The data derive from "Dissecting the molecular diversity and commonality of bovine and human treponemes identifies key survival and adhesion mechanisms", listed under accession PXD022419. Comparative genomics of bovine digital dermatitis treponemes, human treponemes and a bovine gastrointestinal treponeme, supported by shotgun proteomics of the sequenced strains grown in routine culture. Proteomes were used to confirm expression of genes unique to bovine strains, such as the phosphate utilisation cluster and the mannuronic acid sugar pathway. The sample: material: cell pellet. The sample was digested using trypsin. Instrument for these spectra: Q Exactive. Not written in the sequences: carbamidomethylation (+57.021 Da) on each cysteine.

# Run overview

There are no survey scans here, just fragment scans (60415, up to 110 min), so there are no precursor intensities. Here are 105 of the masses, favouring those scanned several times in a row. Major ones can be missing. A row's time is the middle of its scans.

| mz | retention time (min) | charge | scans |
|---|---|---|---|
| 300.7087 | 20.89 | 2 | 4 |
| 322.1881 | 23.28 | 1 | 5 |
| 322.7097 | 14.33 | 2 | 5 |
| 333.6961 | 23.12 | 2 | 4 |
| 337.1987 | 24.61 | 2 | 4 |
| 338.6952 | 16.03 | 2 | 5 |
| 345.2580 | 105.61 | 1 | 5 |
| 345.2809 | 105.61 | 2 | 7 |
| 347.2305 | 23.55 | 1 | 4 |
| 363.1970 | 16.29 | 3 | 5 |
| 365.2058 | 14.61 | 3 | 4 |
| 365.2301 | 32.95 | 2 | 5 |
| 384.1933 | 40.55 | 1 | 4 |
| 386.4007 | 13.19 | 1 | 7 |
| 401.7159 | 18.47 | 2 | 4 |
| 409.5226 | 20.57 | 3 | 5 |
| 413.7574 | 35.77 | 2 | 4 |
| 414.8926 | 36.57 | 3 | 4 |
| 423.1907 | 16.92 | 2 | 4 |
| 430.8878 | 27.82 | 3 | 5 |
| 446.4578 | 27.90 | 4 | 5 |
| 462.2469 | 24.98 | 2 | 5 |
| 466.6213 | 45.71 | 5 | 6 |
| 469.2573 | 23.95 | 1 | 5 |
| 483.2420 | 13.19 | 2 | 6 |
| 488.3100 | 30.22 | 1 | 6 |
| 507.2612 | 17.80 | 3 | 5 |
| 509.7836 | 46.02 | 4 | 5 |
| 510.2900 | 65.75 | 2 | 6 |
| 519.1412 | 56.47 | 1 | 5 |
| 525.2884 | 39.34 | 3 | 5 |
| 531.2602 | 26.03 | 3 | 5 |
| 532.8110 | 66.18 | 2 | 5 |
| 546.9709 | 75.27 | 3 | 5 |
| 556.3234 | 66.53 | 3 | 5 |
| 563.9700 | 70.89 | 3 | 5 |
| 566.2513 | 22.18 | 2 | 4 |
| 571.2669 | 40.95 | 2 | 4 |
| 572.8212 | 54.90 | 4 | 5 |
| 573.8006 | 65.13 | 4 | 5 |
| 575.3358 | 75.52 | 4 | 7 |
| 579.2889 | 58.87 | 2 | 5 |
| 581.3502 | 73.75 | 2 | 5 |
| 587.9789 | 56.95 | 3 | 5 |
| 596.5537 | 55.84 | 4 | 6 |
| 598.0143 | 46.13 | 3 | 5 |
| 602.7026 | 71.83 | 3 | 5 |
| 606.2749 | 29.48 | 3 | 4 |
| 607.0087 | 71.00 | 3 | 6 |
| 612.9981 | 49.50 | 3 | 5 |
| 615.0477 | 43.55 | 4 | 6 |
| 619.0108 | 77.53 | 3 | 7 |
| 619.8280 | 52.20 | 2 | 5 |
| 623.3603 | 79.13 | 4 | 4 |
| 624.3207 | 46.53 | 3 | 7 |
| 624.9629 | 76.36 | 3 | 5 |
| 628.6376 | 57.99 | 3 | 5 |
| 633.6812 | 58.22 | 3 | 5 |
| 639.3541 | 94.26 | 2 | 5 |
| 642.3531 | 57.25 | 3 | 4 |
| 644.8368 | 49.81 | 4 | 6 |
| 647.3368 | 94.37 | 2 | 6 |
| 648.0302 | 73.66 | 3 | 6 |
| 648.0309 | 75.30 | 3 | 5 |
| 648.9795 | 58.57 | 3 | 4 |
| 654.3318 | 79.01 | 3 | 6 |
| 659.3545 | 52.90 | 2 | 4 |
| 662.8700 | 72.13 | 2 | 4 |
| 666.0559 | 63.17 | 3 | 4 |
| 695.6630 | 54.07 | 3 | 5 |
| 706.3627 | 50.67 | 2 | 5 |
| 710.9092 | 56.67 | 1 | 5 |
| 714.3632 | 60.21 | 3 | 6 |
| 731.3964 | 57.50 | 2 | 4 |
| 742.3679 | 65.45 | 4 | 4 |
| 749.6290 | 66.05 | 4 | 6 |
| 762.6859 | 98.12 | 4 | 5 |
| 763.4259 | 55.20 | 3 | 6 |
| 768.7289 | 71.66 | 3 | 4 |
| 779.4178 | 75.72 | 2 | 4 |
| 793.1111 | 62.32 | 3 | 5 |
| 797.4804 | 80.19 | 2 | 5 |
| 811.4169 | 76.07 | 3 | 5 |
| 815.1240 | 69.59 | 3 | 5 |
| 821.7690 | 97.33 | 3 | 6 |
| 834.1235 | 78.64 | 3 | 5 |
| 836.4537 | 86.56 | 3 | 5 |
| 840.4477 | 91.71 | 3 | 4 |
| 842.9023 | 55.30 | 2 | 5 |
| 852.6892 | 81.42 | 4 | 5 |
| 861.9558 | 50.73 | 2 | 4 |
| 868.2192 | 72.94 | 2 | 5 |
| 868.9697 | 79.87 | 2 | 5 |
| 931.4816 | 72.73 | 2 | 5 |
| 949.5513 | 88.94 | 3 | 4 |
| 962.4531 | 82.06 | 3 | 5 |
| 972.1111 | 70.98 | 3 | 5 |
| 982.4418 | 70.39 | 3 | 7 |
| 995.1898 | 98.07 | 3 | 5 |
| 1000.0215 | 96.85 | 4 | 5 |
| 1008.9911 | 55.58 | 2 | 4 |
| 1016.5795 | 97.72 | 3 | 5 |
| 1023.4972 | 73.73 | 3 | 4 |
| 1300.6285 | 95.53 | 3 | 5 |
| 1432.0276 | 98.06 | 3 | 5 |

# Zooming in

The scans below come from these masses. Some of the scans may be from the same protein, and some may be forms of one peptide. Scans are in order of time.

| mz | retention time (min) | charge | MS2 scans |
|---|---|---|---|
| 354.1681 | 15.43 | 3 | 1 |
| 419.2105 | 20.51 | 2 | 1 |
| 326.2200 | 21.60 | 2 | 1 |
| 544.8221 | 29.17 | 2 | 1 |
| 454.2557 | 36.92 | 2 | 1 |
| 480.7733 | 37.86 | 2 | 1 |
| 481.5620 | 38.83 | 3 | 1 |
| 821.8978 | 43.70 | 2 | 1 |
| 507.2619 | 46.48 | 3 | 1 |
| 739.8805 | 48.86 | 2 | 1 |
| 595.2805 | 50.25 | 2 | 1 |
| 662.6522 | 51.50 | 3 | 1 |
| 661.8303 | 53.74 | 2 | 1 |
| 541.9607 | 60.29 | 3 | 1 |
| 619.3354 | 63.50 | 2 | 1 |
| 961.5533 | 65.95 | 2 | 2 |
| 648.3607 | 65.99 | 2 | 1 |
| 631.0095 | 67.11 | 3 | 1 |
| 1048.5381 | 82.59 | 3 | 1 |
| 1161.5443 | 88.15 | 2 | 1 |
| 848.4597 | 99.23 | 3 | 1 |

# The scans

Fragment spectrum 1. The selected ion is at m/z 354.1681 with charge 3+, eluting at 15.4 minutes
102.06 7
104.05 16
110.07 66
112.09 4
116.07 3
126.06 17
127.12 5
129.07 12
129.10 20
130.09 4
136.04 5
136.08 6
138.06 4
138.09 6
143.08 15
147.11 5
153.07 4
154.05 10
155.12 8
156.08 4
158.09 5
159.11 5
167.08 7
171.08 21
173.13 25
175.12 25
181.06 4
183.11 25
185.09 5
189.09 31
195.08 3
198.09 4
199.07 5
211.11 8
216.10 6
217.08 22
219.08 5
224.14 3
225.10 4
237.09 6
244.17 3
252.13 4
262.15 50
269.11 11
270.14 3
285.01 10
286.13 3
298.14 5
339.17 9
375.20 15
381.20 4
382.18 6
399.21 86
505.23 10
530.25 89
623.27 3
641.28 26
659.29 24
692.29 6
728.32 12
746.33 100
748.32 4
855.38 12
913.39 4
Assigned peaks: {"175.12": "y1", "262.15": "y2", "399.21": "y3", "530.25": "y4", "659.29": "y5", "746.33": "y6", "216.10": "b2", "158.09": "y1-NH3", "381.20": "y3-H2O", "382.18": "y3-NH3", "641.28": "y5-H2O", "728.32": "y6-H2O", "198.09": "b2-H2O", "199.07": "b2-NH3", "298.14": "b3-NH3", "189.09": "internal SE-CO", "217.08": "internal SE", "225.10": "internal HS", "269.11": "internal MH", "102.06": "E immonium", "104.05": "M immonium", "110.07": "H immonium", "112.09": "R-NH3 immonium"}
Likeliest peptide: NTVSEMHSR
Estimated confidence: high

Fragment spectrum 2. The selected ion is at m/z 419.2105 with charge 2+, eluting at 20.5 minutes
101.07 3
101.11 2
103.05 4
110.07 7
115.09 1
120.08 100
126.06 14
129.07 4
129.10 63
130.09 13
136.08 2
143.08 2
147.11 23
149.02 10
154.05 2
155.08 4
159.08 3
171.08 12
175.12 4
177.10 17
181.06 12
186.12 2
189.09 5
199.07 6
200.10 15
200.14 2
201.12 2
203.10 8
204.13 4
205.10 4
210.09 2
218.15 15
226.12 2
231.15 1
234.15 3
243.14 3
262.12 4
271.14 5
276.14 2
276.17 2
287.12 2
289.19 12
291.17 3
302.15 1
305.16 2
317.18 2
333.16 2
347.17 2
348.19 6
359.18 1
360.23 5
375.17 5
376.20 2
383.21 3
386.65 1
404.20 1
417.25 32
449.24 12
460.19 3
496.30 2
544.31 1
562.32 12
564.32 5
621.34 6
Assigned peaks: {"147.11": "y1", "218.15": "y2", "289.19": "y3", "360.23": "y4", "417.25": "y5", "564.32": "y6", "621.34": "y7", "129.10": "y1-H2O", "130.09": "y1-NH3", "200.14": "y2-H2O", "201.12": "y2-NH3", "199.07": "b2-H2O", "460.19": "b5-H2O", "189.09": "a2", "101.07": "internal GA-CO", "115.09": "internal AA-CO", "129.07": "internal GA", "143.08": "internal AA", "177.10": "internal GF-CO", "200.10": "internal GAA", "205.10": "internal GF", "262.12": "internal GFG", "271.14": "internal GAAA", "276.14": "internal FGA", "333.16": "internal GFGA", "347.17": "internal FGAA", "101.11": "K immonium", "120.08": "F immonium"}
Likeliest peptide: ESGFGAAAK
Estimated confidence: high
Likely also present: FKITGSGK, charge 2, m/z 419.25; its peaks: y2 204.13, b2 276.17, y3 291.17, y4 348.19, y5 449.24, y6 562.32

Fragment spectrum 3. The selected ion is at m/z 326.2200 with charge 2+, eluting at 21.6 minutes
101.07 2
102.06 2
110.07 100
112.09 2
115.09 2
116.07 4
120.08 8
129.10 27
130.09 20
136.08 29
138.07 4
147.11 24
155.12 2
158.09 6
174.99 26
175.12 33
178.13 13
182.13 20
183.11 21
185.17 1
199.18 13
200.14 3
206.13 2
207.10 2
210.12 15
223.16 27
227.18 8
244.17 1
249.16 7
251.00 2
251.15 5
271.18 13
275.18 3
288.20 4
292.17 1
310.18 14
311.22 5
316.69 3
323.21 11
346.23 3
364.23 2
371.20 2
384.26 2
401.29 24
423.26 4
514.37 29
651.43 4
Assigned peaks: no ion series assigned
Likeliest peptide: not identified

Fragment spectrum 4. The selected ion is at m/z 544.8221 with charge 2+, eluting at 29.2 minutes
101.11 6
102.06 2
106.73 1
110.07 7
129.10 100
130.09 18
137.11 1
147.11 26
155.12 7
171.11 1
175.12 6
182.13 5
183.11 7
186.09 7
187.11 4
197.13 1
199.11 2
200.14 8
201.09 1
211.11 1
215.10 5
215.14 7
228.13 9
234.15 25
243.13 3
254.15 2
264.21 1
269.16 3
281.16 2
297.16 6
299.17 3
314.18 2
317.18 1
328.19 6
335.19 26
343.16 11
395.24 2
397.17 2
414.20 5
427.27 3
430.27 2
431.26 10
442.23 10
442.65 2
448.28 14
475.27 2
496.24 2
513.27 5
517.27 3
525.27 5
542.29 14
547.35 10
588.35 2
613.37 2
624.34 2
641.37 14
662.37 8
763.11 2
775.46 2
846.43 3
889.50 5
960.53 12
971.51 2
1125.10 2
Assigned peaks: {"147.11": "y1", "234.15": "y2", "335.19": "y3", "448.28": "y4", "547.35": "y5", "662.37": "y6", "775.46": "y7", "889.50": "y8", "960.53": "y9", "200.14": "b2", "314.18": "b3", "427.27": "b4", "542.29": "b5", "641.37": "b6", "129.10": "y1-H2O", "130.09": "y1-NH3", "317.18": "y3-H2O", "430.27": "y4-H2O", "182.13": "b2-H2O", "183.11": "b2-NH3", "297.16": "b3-NH3", "525.27": "b5-NH3", "624.34": "b6-NH3", "101.11": "a1", "613.37": "a6", "186.09": "internal AN", "187.11": "internal DV-CO", "197.13": "internal LT-H2O", "215.10": "internal DV", "215.14": "internal LT", "228.13": "internal NL", "299.17": "internal ANL", "328.19": "internal LDV", "343.16": "internal NLD", "414.20": "internal ANLD", "442.23": "internal NLDV"}
Likeliest peptide: KANLDVLTSK
Estimated confidence: high

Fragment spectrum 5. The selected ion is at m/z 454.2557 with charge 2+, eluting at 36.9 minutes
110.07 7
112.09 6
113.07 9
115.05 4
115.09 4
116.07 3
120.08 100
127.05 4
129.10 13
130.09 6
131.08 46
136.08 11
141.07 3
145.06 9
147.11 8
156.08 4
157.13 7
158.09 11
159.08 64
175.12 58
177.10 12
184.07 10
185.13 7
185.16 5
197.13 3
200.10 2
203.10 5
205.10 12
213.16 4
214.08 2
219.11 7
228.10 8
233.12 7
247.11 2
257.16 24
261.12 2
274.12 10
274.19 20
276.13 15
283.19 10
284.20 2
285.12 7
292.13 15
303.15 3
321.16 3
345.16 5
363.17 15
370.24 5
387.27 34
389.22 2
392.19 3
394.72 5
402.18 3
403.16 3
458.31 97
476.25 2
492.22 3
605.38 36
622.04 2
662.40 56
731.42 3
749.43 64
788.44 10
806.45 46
Assigned peaks: {"175.12": "y1", "274.19": "y2", "387.27": "y3", "458.31": "y4", "605.38": "y5", "662.40": "y6", "749.43": "y7", "806.45": "y8", "159.08": "b2", "158.09": "y1-NH3", "257.16": "y2-NH3", "370.24": "y3-NH3", "731.42": "y7-H2O", "788.44": "y8-H2O", "394.72": "y8-H2O²⁺", "141.07": "b2-H2O", "228.10": "b3-H2O", "285.12": "b4-H2O", "131.08": "a2", "127.05": "internal GS-H2O", "145.06": "internal GS", "157.13": "internal AI-CO", "177.10": "internal GF-CO", "185.13": "internal AI", "185.16": "internal IV-CO", "205.10": "internal GF", "213.16": "internal IV", "219.11": "internal FA", "274.12": "internal SGF-H2O", "276.13": "internal GFA", "284.20": "internal AIV", "292.13": "internal SGF", "363.17": "internal SGFA", "389.22": "internal GFAI", "112.09": "R-NH3 immonium", "120.08": "F immonium"}
Likeliest peptide: TGSGFAIVR
Estimated confidence: high

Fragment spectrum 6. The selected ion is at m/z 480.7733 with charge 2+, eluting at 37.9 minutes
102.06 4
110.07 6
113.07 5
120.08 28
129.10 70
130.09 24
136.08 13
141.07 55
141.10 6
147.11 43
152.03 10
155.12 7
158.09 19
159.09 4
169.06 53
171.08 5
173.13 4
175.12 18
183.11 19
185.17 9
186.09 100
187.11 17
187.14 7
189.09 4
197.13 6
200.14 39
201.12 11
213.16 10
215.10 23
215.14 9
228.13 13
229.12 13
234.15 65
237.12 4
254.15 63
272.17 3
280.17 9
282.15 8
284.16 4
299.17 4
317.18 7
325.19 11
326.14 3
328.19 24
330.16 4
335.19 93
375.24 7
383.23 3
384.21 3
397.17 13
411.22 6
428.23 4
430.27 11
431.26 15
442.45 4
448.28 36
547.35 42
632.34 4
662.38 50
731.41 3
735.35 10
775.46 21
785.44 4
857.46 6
Relative to scan 4, the neutral mass is about 128.10 Da lighter. Recurring here: scan 4's y1, y2, y3, y4, y5, y6 and y7. Shifted by that mass: scan 4's b3 to 186.09 (b2 here), b4 to 299.17 (b3 here).
Assigned peaks: {"147.11": "y1", "234.15": "y2", "335.19": "y3", "448.28": "y4", "547.35": "y5", "662.38": "y6", "775.46": "y7", "186.09": "b2", "299.17": "b3", "129.10": "y1-H2O", "130.09": "y1-NH3", "317.18": "y3-H2O", "430.27": "y4-H2O", "169.06": "b2-NH3", "282.15": "b3-NH3", "397.17": "b4-NH3", "158.09": "a2", "171.08": "internal TS-H2O", "185.17": "internal VL-CO", "187.11": "internal DV-CO", "187.14": "internal LT-CO", "189.09": "internal TS", "197.13": "internal LT-H2O", "200.14": "internal NL-CO", "201.12": "internal LD-CO", "213.16": "internal VL", "215.10": "internal DV", "215.14": "internal LT", "228.13": "internal NL", "229.12": "internal LD", "328.19": "internal LDV"}
Likeliest peptide: ANLDVLTSK
Estimated confidence: high

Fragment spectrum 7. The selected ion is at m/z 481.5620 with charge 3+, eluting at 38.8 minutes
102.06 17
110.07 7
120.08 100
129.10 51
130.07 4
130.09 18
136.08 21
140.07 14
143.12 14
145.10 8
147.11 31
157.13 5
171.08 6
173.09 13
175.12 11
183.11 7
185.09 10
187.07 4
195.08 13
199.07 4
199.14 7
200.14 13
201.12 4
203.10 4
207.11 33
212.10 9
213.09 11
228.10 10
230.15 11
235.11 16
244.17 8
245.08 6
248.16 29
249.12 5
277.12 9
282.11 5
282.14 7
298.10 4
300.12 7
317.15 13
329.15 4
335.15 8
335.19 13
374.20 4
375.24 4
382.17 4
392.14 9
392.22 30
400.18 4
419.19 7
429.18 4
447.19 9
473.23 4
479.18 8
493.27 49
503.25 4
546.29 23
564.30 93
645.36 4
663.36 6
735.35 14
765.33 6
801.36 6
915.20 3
Assigned peaks: {"147.11": "y1", "248.16": "y2", "335.19": "y3", "392.22": "y4", "493.27": "y5", "564.30": "y6", "663.36": "y7", "129.10": "y1-H2O", "130.09": "y1-NH3", "230.15": "y2-H2O", "374.20": "y4-H2O", "546.29": "y6-H2O", "645.36": "y7-H2O", "213.09": "b2-H2O", "300.12": "b3-H2O", "447.19": "b4-H2O", "102.06": "a1", "203.10": "a2", "145.10": "internal AT-CO", "173.09": "internal AT", "187.07": "internal DA", "207.11": "internal SF-CO", "235.11": "internal SF", "245.08": "internal ED", "249.12": "internal FE-CO", "277.12": "internal FE", "317.15": "internal ATGS", "392.14": "internal FED", "479.18": "internal SFED", "120.08": "F immonium"}
Likeliest peptide: ETSFEDAVATGSTK
Estimated confidence: high

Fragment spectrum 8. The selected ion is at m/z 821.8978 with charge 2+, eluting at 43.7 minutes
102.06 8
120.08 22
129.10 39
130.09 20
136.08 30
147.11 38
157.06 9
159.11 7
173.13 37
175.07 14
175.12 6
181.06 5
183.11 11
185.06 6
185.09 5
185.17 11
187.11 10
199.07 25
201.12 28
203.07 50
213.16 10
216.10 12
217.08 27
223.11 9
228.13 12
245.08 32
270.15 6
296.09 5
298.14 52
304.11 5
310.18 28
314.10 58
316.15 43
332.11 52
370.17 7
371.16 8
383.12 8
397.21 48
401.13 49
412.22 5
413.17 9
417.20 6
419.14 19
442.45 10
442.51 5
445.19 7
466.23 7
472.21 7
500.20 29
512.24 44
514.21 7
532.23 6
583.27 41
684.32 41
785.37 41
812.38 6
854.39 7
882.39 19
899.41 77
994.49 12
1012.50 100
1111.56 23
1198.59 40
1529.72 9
Assigned peaks: {"147.11": "y1", "310.18": "y2", "397.21": "y3", "512.24": "y4", "583.27": "y5", "684.32": "y6", "785.37": "y7", "899.41": "y8", "1012.50": "y9", "1111.56": "y10", "1198.59": "y11", "1529.72": "y14", "201.12": "b2", "316.15": "b3", "445.19": "b4", "532.23": "b5", "129.10": "y1-H2O", "130.09": "y1-NH3", "882.39": "y8-NH3", "994.49": "y9-H2O", "183.11": "b2-H2O", "298.14": "b3-H2O", "514.21": "b5-H2O", "173.13": "a2", "417.20": "a4", "159.11": "internal SV-CO", "175.07": "internal SD-CO", "185.06": "internal SD-H2O", "185.17": "internal VL-CO", "187.11": "internal SV", "199.07": "internal ES-H2O", "203.07": "internal SD", "213.16": "internal VL", "216.10": "internal NT", "217.08": "internal ES", "228.13": "internal LN", "245.08": "internal DE", "314.10": "internal SDE-H2O", "332.11": "internal SDE", "419.14": "internal SDES", "102.06": "E immonium", "136.08": "Y immonium"}
Likeliest peptide: ISDESVLNTTADSYK
Estimated confidence: high

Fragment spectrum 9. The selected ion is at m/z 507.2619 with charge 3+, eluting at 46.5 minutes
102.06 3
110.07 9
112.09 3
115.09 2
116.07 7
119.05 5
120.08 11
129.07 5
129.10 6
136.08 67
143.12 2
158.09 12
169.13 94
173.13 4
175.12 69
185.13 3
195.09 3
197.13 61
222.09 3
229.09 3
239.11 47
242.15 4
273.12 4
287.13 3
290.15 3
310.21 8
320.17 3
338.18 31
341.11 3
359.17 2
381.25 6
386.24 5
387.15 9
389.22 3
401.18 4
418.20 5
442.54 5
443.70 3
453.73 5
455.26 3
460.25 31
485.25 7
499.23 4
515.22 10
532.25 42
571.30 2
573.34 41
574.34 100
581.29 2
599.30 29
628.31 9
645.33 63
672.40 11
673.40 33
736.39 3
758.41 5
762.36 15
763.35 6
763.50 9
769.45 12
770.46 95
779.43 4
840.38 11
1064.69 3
Assigned peaks: {"175.12": "y1", "418.20": "y3", "532.25": "y4", "645.33": "y5", "758.41": "y6", "239.11": "b2", "338.18": "b3", "485.25": "b4", "599.30": "b5", "762.36": "b6", "158.09": "y1-NH3", "287.13": "y2-NH3", "401.18": "y3-NH3", "515.22": "y4-NH3", "628.31": "y5-NH3", "320.17": "b3-H2O", "571.30": "a5", "229.09": "internal NN", "455.26": "internal LLNN", "102.06": "E immonium", "110.07": "H immonium", "112.09": "R-NH3 immonium", "120.08": "F immonium", "136.08": "Y immonium"}
Likeliest peptide: THVFNYLLNNER
Estimated confidence: high
Likely also present: AGIPVIAVDR, charge 2, m/z 505.81; its peaks: b2 129.07, b3 242.15, y2 290.15, y3 389.22, y4 460.25, y5 573.34, y6 672.40, y7 769.45

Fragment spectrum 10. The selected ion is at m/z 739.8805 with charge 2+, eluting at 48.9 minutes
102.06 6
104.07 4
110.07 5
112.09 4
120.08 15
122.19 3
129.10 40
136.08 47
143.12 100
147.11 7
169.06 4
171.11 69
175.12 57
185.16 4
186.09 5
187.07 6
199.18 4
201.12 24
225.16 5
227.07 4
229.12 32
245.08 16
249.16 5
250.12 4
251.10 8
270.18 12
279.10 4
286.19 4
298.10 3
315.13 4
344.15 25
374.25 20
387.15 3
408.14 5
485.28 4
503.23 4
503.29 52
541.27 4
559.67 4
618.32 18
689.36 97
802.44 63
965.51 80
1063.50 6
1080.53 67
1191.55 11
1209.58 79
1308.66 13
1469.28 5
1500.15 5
Assigned peaks: {"175.12": "y1", "374.25": "y3", "503.29": "y4", "618.32": "y5", "689.36": "y6", "802.44": "y7", "965.51": "y8", "1080.53": "y9", "1209.58": "y10", "1308.66": "y11", "171.11": "b2", "270.18": "b3", "286.19": "y2-NH3", "485.28": "y4-H2O", "1063.50": "y9-NH3", "143.12": "a2", "187.07": "internal AD", "201.12": "internal VE-CO", "227.07": "internal ED-H2O", "229.12": "internal VE", "245.08": "internal ED", "251.10": "internal DY-CO", "279.10": "internal DY", "344.15": "internal VED", "387.15": "internal ADEA", "408.14": "internal EDY", "102.06": "E immonium", "112.09": "R-NH3 immonium", "136.08": "Y immonium"}
Likeliest peptide: GIVEDYIADEAKR
Estimated confidence: high

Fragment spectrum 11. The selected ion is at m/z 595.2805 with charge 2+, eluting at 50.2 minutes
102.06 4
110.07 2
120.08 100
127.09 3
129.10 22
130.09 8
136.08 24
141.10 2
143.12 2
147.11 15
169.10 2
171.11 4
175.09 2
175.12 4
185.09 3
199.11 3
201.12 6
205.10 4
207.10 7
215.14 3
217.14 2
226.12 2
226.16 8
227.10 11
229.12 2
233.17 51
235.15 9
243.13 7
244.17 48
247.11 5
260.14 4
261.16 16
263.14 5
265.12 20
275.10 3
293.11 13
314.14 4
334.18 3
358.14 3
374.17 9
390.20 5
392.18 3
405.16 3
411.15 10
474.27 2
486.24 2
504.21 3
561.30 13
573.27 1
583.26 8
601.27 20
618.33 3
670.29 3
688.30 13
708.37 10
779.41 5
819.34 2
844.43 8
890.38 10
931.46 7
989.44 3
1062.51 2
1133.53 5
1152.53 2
Assigned peaks: {"175.12": "y1", "474.27": "y4", "561.30": "y5", "708.37": "y6", "779.41": "y7", "411.15": "b4", "102.06": "E immonium", "120.08": "F immonium"}
Likeliest peptide: [Gln->pyro-Glu]-QSDPAFSGIER
Estimated confidence: high
Likely also present: FLEYVAMSPEMKDPK, charge 3, m/z 595.63; its peaks: y1 147.11, y2 244.17, b2 261.16, b3 390.20, y5 618.33, y7 844.43, y8 931.46

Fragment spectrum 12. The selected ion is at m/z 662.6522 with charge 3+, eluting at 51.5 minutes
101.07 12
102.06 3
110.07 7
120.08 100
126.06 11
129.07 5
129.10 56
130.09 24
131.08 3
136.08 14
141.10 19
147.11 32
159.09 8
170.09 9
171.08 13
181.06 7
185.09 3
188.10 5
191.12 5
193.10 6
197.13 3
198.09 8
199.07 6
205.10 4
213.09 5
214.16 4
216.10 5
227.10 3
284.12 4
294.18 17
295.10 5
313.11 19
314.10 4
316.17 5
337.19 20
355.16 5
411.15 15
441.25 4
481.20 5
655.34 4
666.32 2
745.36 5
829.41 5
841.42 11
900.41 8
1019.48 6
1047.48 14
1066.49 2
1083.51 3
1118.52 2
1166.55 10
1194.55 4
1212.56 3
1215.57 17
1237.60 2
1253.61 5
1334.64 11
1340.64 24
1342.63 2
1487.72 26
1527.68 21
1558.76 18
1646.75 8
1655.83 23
Assigned peaks: {"147.11": "y1", "294.18": "y2", "441.25": "y3", "1083.51": "y8", "1253.61": "y10", "1340.64": "y11", "1487.72": "y12", "1558.76": "y13", "1655.83": "y14", "216.10": "b2", "129.10": "y1-H2O", "130.09": "y1-NH3", "666.32": "y5-H2O", "1066.49": "y8-NH3", "198.09": "b2-H2O", "199.07": "b2-NH3", "313.11": "b3-H2O", "314.10": "b3-NH3", "411.15": "b4-NH3", "481.20": "b5-H2O", "1527.68": "b14-H2O", "101.07": "a1", "188.10": "a2", "185.09": "internal DP-CO", "213.09": "internal DP", "284.12": "internal DPA", "316.17": "internal PAF", "102.06": "E immonium", "120.08": "F immonium"}
Likeliest peptide: QSDPAFSGIERNENFFK
Estimated confidence: high

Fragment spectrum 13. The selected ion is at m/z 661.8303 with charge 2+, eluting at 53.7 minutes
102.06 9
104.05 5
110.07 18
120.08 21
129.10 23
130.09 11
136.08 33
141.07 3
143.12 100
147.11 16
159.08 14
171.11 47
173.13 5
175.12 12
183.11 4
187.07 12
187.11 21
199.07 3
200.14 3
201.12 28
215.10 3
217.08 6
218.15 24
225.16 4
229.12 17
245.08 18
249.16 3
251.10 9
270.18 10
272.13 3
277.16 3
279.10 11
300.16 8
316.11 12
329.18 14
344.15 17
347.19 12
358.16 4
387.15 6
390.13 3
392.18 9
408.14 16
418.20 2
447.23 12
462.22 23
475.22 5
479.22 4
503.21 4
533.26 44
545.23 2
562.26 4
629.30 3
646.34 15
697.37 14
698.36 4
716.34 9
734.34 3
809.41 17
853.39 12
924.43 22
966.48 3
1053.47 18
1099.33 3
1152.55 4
Against scan 10, this peptide measures about 156.10 Da lighter. Recurring here: that scan's b2 and b3. Moved by the same mass: that scan's y3 to 218.15 (y2 here), y4 to 347.19 (y3 here), y5 to 462.22 (y4 here), y6 to 533.26 (y5 here), y7 to 646.34 (y6 here).
Assigned peaks: {"147.11": "y1", "218.15": "y2", "347.19": "y3", "462.22": "y4", "533.26": "y5", "646.34": "y6", "809.41": "y7", "924.43": "y8", "1053.47": "y9", "1152.55": "y10", "171.11": "b2", "270.18": "b3", "129.10": "y1-H2O", "130.09": "y1-NH3", "200.14": "y2-H2O", "201.12": "y2-NH3", "329.18": "y3-H2O", "143.12": "a2", "159.08": "internal AD-CO", "187.07": "internal AD", "217.08": "internal ED-CO", "229.12": "internal VE", "245.08": "internal ED", "249.16": "internal YI-CO", "251.10": "internal DY-CO", "277.16": "internal YI", "279.10": "internal DY", "300.16": "internal IAD", "316.11": "internal ADE", "344.15": "internal VED", "387.15": "internal ADEA", "390.13": "internal EDY-H2O", "392.18": "internal DYI", "408.14": "internal EDY", "102.06": "E immonium", "136.08": "Y immonium"}
Likeliest peptide: GIVEDYIADEAK
Estimated confidence: high

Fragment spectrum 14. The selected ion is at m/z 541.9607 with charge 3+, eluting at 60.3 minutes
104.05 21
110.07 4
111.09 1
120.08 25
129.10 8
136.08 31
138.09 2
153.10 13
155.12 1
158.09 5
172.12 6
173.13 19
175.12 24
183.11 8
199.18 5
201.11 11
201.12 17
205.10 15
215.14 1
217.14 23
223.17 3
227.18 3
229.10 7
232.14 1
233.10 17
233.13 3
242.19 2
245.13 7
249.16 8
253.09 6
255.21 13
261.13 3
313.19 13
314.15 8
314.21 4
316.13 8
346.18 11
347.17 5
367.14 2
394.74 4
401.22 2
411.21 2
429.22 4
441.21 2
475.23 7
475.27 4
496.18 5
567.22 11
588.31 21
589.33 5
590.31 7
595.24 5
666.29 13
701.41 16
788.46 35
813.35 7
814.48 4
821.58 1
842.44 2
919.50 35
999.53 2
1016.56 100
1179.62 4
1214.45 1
Assigned peaks: {"175.12": "y1", "347.17": "y3", "475.27": "y4", "788.46": "y7", "394.74": "y7²⁺", "919.50": "y8", "1016.56": "y9", "1179.62": "y10", "201.12": "b2", "158.09": "y1-NH3", "999.53": "y9-NH3", "183.11": "b2-H2O", "314.15": "b3-H2O", "173.13": "a2", "199.18": "internal IL-CO", "201.11": "internal PM-CO", "205.10": "internal TM-CO", "217.14": "internal ML-CO", "227.18": "internal IL", "229.10": "internal PM", "233.10": "internal TM", "233.13": "internal YP-CO", "242.19": "internal LK", "245.13": "internal ML", "261.13": "internal YP", "314.21": "internal SIL", "316.13": "internal PMS", "429.22": "internal PMSI", "104.05": "M immonium", "136.08": "Y immonium"}
Likeliest peptide: VTMLYPMSILKGDR
Estimated confidence: high
Likely also present: DHNEAVFLILENGR, charge 3, m/z 542.95; its peaks: y2 232.14, b2 253.09, y3 346.18, b3 367.14, y4 475.23, b4 496.18, b5 567.22, y5 588.31, b6 666.29, b7 813.35, y7 814.48

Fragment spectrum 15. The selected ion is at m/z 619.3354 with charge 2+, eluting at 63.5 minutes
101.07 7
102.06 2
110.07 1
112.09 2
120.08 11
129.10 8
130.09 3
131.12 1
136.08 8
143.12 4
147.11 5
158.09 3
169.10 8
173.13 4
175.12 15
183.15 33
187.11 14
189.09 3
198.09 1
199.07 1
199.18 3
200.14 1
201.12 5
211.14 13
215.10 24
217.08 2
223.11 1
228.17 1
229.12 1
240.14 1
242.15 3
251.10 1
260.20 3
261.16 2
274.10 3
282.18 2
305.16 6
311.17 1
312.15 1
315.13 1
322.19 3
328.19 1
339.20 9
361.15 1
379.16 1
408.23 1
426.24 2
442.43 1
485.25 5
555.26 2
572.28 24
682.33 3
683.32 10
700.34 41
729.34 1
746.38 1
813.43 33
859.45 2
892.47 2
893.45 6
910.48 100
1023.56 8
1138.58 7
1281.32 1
Assigned peaks: {"175.12": "y1", "322.19": "y2", "485.25": "y3", "572.28": "y4", "700.34": "y5", "813.43": "y6", "910.48": "y7", "1023.56": "y8", "1138.58": "y9", "215.10": "b2", "328.19": "b3", "158.09": "y1-NH3", "305.16": "y2-NH3", "555.26": "y4-NH3", "682.33": "y5-H2O", "683.32": "y5-NH3", "892.47": "y7-H2O", "893.45": "y7-NH3", "187.11": "a2", "183.15": "internal LP-CO", "201.12": "internal DL-CO", "211.14": "internal LP", "223.11": "internal SY-CO", "229.12": "internal DL", "242.15": "internal LQ", "251.10": "internal SY", "339.20": "internal PLQ", "361.15": "internal QSY-H2O", "379.16": "internal QSY", "426.24": "internal PLQS", "101.07": "Q immonium", "112.09": "R-NH3 immonium", "120.08": "F immonium", "136.08": "Y immonium"}
Likeliest peptide: VDLPLQSYFR
Estimated confidence: high

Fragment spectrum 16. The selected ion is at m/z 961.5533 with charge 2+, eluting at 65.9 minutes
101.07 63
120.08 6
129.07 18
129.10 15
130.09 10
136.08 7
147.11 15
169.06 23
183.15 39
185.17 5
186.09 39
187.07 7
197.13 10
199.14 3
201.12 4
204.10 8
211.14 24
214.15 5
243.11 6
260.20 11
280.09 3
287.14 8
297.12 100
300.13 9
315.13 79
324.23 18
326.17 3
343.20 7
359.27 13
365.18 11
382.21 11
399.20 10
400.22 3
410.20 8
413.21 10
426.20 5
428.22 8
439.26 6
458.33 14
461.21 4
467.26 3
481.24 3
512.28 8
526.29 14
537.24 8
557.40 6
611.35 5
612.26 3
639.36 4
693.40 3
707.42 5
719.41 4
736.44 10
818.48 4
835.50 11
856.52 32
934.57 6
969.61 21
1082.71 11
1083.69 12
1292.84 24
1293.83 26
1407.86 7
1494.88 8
Assigned peaks: {"147.11": "y1", "260.20": "y2", "359.27": "y3", "458.33": "y4", "557.40": "y5", "856.52": "y8", "969.61": "y9", "1292.84": "y12", "1407.86": "y13", "1494.88": "y14", "187.07": "b2", "315.13": "b3", "428.22": "b4", "129.10": "y1-H2O", "130.09": "y1-NH3", "169.06": "b2-H2O", "297.12": "b3-H2O", "410.20": "b4-H2O", "612.26": "b6-H2O", "287.14": "a3", "400.22": "a4", "183.15": "internal PI-CO", "186.09": "internal GQ", "199.14": "internal VV", "201.12": "internal IS", "211.14": "internal PI", "243.11": "internal NQ", "300.13": "internal GNQ", "324.23": "internal PIL", "326.17": "internal DPI", "399.20": "internal GNQV", "439.26": "internal DPIL"}
Likeliest peptide: EGQISDPILLGNQVVVLK
Estimated confidence: high

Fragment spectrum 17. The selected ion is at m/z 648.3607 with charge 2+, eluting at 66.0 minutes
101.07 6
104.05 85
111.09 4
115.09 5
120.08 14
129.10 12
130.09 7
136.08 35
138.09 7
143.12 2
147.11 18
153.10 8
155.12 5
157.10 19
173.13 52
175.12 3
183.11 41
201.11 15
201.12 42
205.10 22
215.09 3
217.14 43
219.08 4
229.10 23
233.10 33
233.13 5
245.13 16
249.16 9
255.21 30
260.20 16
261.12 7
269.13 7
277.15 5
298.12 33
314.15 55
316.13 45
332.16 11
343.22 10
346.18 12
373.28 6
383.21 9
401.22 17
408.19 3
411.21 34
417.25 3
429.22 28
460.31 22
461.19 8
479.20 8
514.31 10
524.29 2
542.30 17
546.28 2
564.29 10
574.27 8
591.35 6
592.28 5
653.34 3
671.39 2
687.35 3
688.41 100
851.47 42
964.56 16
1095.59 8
Compared with scan 14, this peptide measures about 328.15 Da lighter. The peaks in common include scan 14's b2. Shifted by that mass: scan 14's y4 to 147.11 (y1 here), y7 to 460.31 (y4 here), y8 to 591.35 (y5 here), y9 to 688.41 (y6 here), y10 to 851.47 (y7 here).
Assigned peaks: {"147.11": "y1", "260.20": "y2", "373.28": "y3", "460.31": "y4", "591.35": "y5", "688.41": "y6", "851.47": "y7", "964.56": "y8", "1095.59": "y9", "201.12": "b2", "332.16": "b3", "129.10": "y1-H2O", "130.09": "y1-NH3", "183.11": "b2-H2O", "314.15": "b3-H2O", "687.35": "b6-H2O", "173.13": "a2", "201.11": "internal PM-CO", "205.10": "internal TM-CO", "215.09": "internal TM-H2O", "217.14": "internal ML-CO", "219.08": "internal MS", "229.10": "internal PM", "233.10": "internal TM", "233.13": "internal YP-CO", "245.13": "internal ML", "249.16": "internal LY-CO", "261.12": "internal YP", "277.15": "internal LY", "298.12": "internal PMS-H2O", "316.13": "internal PMS", "346.18": "internal TML", "408.19": "internal MLY", "429.22": "internal PMSI", "479.20": "internal YPMS", "542.30": "internal PMSIL", "104.05": "M immonium", "136.08": "Y immonium"}
Likeliest peptide: VTMLYPMSILK
Estimated confidence: high

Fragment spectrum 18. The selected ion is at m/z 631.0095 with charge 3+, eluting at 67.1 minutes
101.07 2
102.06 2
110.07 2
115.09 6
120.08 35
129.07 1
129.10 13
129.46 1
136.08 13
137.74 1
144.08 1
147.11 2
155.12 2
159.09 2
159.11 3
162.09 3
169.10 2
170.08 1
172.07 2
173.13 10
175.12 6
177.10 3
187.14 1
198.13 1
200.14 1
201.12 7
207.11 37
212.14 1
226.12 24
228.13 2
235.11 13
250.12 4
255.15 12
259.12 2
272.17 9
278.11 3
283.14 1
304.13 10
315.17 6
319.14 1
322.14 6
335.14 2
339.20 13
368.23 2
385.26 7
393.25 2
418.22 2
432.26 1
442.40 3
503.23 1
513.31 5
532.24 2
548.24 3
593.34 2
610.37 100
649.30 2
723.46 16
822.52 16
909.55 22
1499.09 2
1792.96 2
Assigned peaks: {"175.12": "y1", "272.17": "y2", "385.26": "y3", "513.31": "y4", "610.37": "y5", "723.46": "y6", "822.52": "y7", "909.55": "y8", "235.11": "b2", "322.14": "b3", "255.15": "y2-NH3", "368.23": "y3-NH3", "593.34": "y5-NH3", "304.13": "b3-H2O", "532.24": "b5-NH3", "207.11": "a2", "172.07": "internal GN", "173.13": "internal SI-CO", "198.13": "internal PQ-CO", "200.14": "internal IN-CO", "201.12": "internal SI", "226.12": "internal PQ", "228.13": "internal IN", "250.12": "internal NY-CO", "278.11": "internal NY", "315.17": "internal SIN", "335.14": "internal NYG", "339.20": "internal LPQ", "101.07": "Q immonium", "120.08": "F immonium", "136.08": "Y immonium"}
Likeliest peptide: SFSINYGNVSVLPQLPR
Estimated confidence: high

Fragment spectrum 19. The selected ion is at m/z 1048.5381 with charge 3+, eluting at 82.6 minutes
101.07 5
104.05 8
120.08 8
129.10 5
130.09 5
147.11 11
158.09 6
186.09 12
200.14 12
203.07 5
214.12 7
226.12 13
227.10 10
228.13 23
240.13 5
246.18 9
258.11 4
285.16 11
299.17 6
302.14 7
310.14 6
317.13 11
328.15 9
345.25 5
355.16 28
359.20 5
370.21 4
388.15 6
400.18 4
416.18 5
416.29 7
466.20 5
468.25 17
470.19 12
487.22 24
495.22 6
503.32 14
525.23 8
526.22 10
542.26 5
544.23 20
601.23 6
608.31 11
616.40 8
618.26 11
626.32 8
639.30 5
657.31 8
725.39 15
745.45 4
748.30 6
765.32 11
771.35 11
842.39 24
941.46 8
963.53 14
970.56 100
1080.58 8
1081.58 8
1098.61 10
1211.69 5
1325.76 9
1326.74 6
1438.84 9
Assigned peaks: {"147.11": "y1", "246.18": "y2", "345.25": "y3", "416.29": "y4", "503.32": "y5", "616.40": "y6", "745.45": "y7", "970.56": "y9", "1098.61": "y10", "1211.69": "y11", "1325.76": "y12", "1438.84": "y13", "203.07": "b2", "302.14": "b3", "416.18": "b4", "487.22": "b5", "618.26": "b6", "765.32": "b7", "129.10": "y1-H2O", "130.09": "y1-NH3", "1081.58": "y10-NH3", "470.19": "b5-NH3", "601.23": "b6-NH3", "748.30": "b7-NH3", "158.09": "internal NA-CO", "186.09": "internal NA", "200.14": "internal LN-CO", "214.12": "internal VN", "226.12": "internal QP", "227.10": "internal PE", "228.13": "internal LN", "258.11": "internal QE", "285.16": "internal VNA", "299.17": "internal LNA", "310.14": "internal PET-H2O", "317.13": "internal NAM", "328.15": "internal PET", "355.16": "internal PQE", "400.18": "internal DVNA", "468.25": "internal PQEL", "544.23": "internal PETTD", "626.32": "internal PQELSA", "657.31": "internal PETTDL", "101.07": "Q immonium", "104.05": "M immonium", "120.08": "F immonium"}
Likeliest peptide: SDVNAMFPETTDLNAVLNLQPQELSAVVK
Estimated confidence: high

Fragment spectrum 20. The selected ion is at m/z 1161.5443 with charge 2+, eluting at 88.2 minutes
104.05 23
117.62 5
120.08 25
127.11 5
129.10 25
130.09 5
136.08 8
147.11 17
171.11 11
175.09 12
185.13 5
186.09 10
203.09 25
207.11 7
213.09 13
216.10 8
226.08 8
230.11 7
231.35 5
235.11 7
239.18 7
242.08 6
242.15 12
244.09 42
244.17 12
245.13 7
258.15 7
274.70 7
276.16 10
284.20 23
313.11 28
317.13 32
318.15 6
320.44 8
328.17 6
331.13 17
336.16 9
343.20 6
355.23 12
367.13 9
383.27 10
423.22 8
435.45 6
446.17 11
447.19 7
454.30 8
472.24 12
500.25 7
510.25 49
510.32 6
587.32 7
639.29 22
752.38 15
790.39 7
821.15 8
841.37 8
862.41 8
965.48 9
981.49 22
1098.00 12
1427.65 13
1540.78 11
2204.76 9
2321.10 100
Assigned peaks: no ion series assigned
Likeliest peptide: no confident match
A peptide near this m/z would explain some peaks: MANESFTLSDMLTQLESFEK, charge 2, m/z 1161.04; its peaks: y1 147.11, b2 203.09, y2 276.16, b3 317.13, y3 423.22, b4 446.17, y4 510.25, y5 639.29, y6 752.38, y8 981.49

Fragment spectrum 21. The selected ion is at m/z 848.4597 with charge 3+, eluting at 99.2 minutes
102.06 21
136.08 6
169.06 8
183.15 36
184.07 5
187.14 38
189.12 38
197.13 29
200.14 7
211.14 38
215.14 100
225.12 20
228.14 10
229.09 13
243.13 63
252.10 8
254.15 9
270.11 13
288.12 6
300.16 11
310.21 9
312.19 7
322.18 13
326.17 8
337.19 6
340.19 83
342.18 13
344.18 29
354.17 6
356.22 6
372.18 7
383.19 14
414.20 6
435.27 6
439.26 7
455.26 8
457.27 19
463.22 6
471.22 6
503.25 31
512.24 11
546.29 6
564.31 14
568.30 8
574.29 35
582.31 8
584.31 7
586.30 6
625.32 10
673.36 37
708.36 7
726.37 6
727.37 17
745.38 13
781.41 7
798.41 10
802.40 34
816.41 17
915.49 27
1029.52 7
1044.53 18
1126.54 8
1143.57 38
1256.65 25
Assigned peaks: {"189.12": "y2", "243.13": "b2", "340.19": "b3", "582.31": "b5", "745.38": "b6", "915.49": "b8", "1044.53": "b9", "225.12": "b2-H2O", "322.18": "b3-H2O", "435.27": "b4-H2O", "564.31": "b5-H2O", "727.37": "b6-H2O", "798.41": "b7-H2O", "102.06": "a1", "215.14": "a2", "312.19": "a3", "183.15": "internal LP-CO", "200.14": "internal LN-CO", "211.14": "internal LP", "228.14": "internal LN", "229.09": "internal NN", "270.11": "internal EGT-H2O", "288.12": "internal EGT", "300.16": "internal AVE", "326.17": "internal TIE-H2O", "342.18": "internal LNN", "344.18": "internal TIE", "354.17": "internal ELE-H2O", "356.22": "internal IEL", "372.18": "internal ELE", "455.26": "internal LNNL", "457.27": "internal ITIE", "463.22": "internal EYAV", "471.22": "internal ELNN", "503.25": "internal PLEY", "574.29": "internal PLEYA", "673.36": "internal PLEYAV", "136.08": "Y immonium"}
Likeliest peptide: ELPLEYAVELNNLITIELEGTIG
Estimated confidence: fairly high

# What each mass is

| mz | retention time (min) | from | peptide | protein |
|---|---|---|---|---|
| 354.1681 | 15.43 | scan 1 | NTVSEMHSR | sufB |
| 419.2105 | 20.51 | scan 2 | ESGFGAAAK | peptidylprolyl isomerase (A0AAE6ITX9) |
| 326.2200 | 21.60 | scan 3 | unassigned | - |
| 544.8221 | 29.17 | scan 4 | KANLDVLTSK | peptidylprolyl isomerase (A0AAE6ITX9) |
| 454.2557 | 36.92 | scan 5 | TGSGFAIVR | peptidylprolyl isomerase (A0AAE6ITX9) |
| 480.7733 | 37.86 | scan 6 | ANLDVLTSK | peptidylprolyl isomerase (A0AAE6ITX9) |
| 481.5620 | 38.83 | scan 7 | ETSFEDAVATGSTK | peptidylprolyl isomerase (A0AAE6ITX9) |
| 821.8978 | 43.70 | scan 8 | ISDESVLNTTADSYK | peptidylprolyl isomerase (A0AAE6ITX9) |
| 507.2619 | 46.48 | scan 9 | THVFNYLLNNER | peptidylprolyl isomerase (A0AAE6ITX9) |
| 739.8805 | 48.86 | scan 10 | GIVEDYIADEAKR | peptidylprolyl isomerase (A0AAE6ITX9) |
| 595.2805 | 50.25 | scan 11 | [Gln->pyro-Glu]-QSDPAFSGIER | peptidylprolyl isomerase (A0AAE6ITX9) |
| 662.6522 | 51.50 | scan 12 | QSDPAFSGIERNENFFK | peptidylprolyl isomerase (A0AAE6ITX9) |
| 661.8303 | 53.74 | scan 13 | GIVEDYIADEAK | peptidylprolyl isomerase (A0AAE6ITX9) |
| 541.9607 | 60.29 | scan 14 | VTMLYPMSILKGDR | sufB |
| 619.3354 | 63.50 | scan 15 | VDLPLQSYFR | sufB |
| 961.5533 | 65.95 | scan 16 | EGQISDPILLGNQVVVLK | peptidylprolyl isomerase (A0AAE6ITX9) |
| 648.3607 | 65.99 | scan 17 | VTMLYPMSILK | sufB |
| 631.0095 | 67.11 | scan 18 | SFSINYGNVSVLPQLPR | peptidylprolyl isomerase (A0AAE6ITX9) |
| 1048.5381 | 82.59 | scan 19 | SDVNAMFPETTDLNAVLNLQPQELSAVVK | peptidylprolyl isomerase (A0AAE6ITX9) |
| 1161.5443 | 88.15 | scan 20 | unassigned | - |
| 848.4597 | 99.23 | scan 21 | ELPLEYAVELNNLITIELEGTIG | sufB |

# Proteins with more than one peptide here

- Scans 1, 14, 15, 17 and 21: 5 peptides of Fe-S cluster assembly protein SufB (sufB, A0A0B7GT40, Treponema phagedenis). These scans cover residues 222-231, 323-336, 365-373 and 471-493 of its 493 residues.
- Scans 2, 4, 5, 6, 7, 8, 9, 10, 11, 12, 13, 16, 18 and 19: 14 peptides of peptidylprolyl isomerase (FUT82_09410, A0AAE6ITX9, Treponema phagedenis). These scans cover residues 253-266, 281-318, 335-359, 367-419, 426-443 and 449-463 of its 510 residues.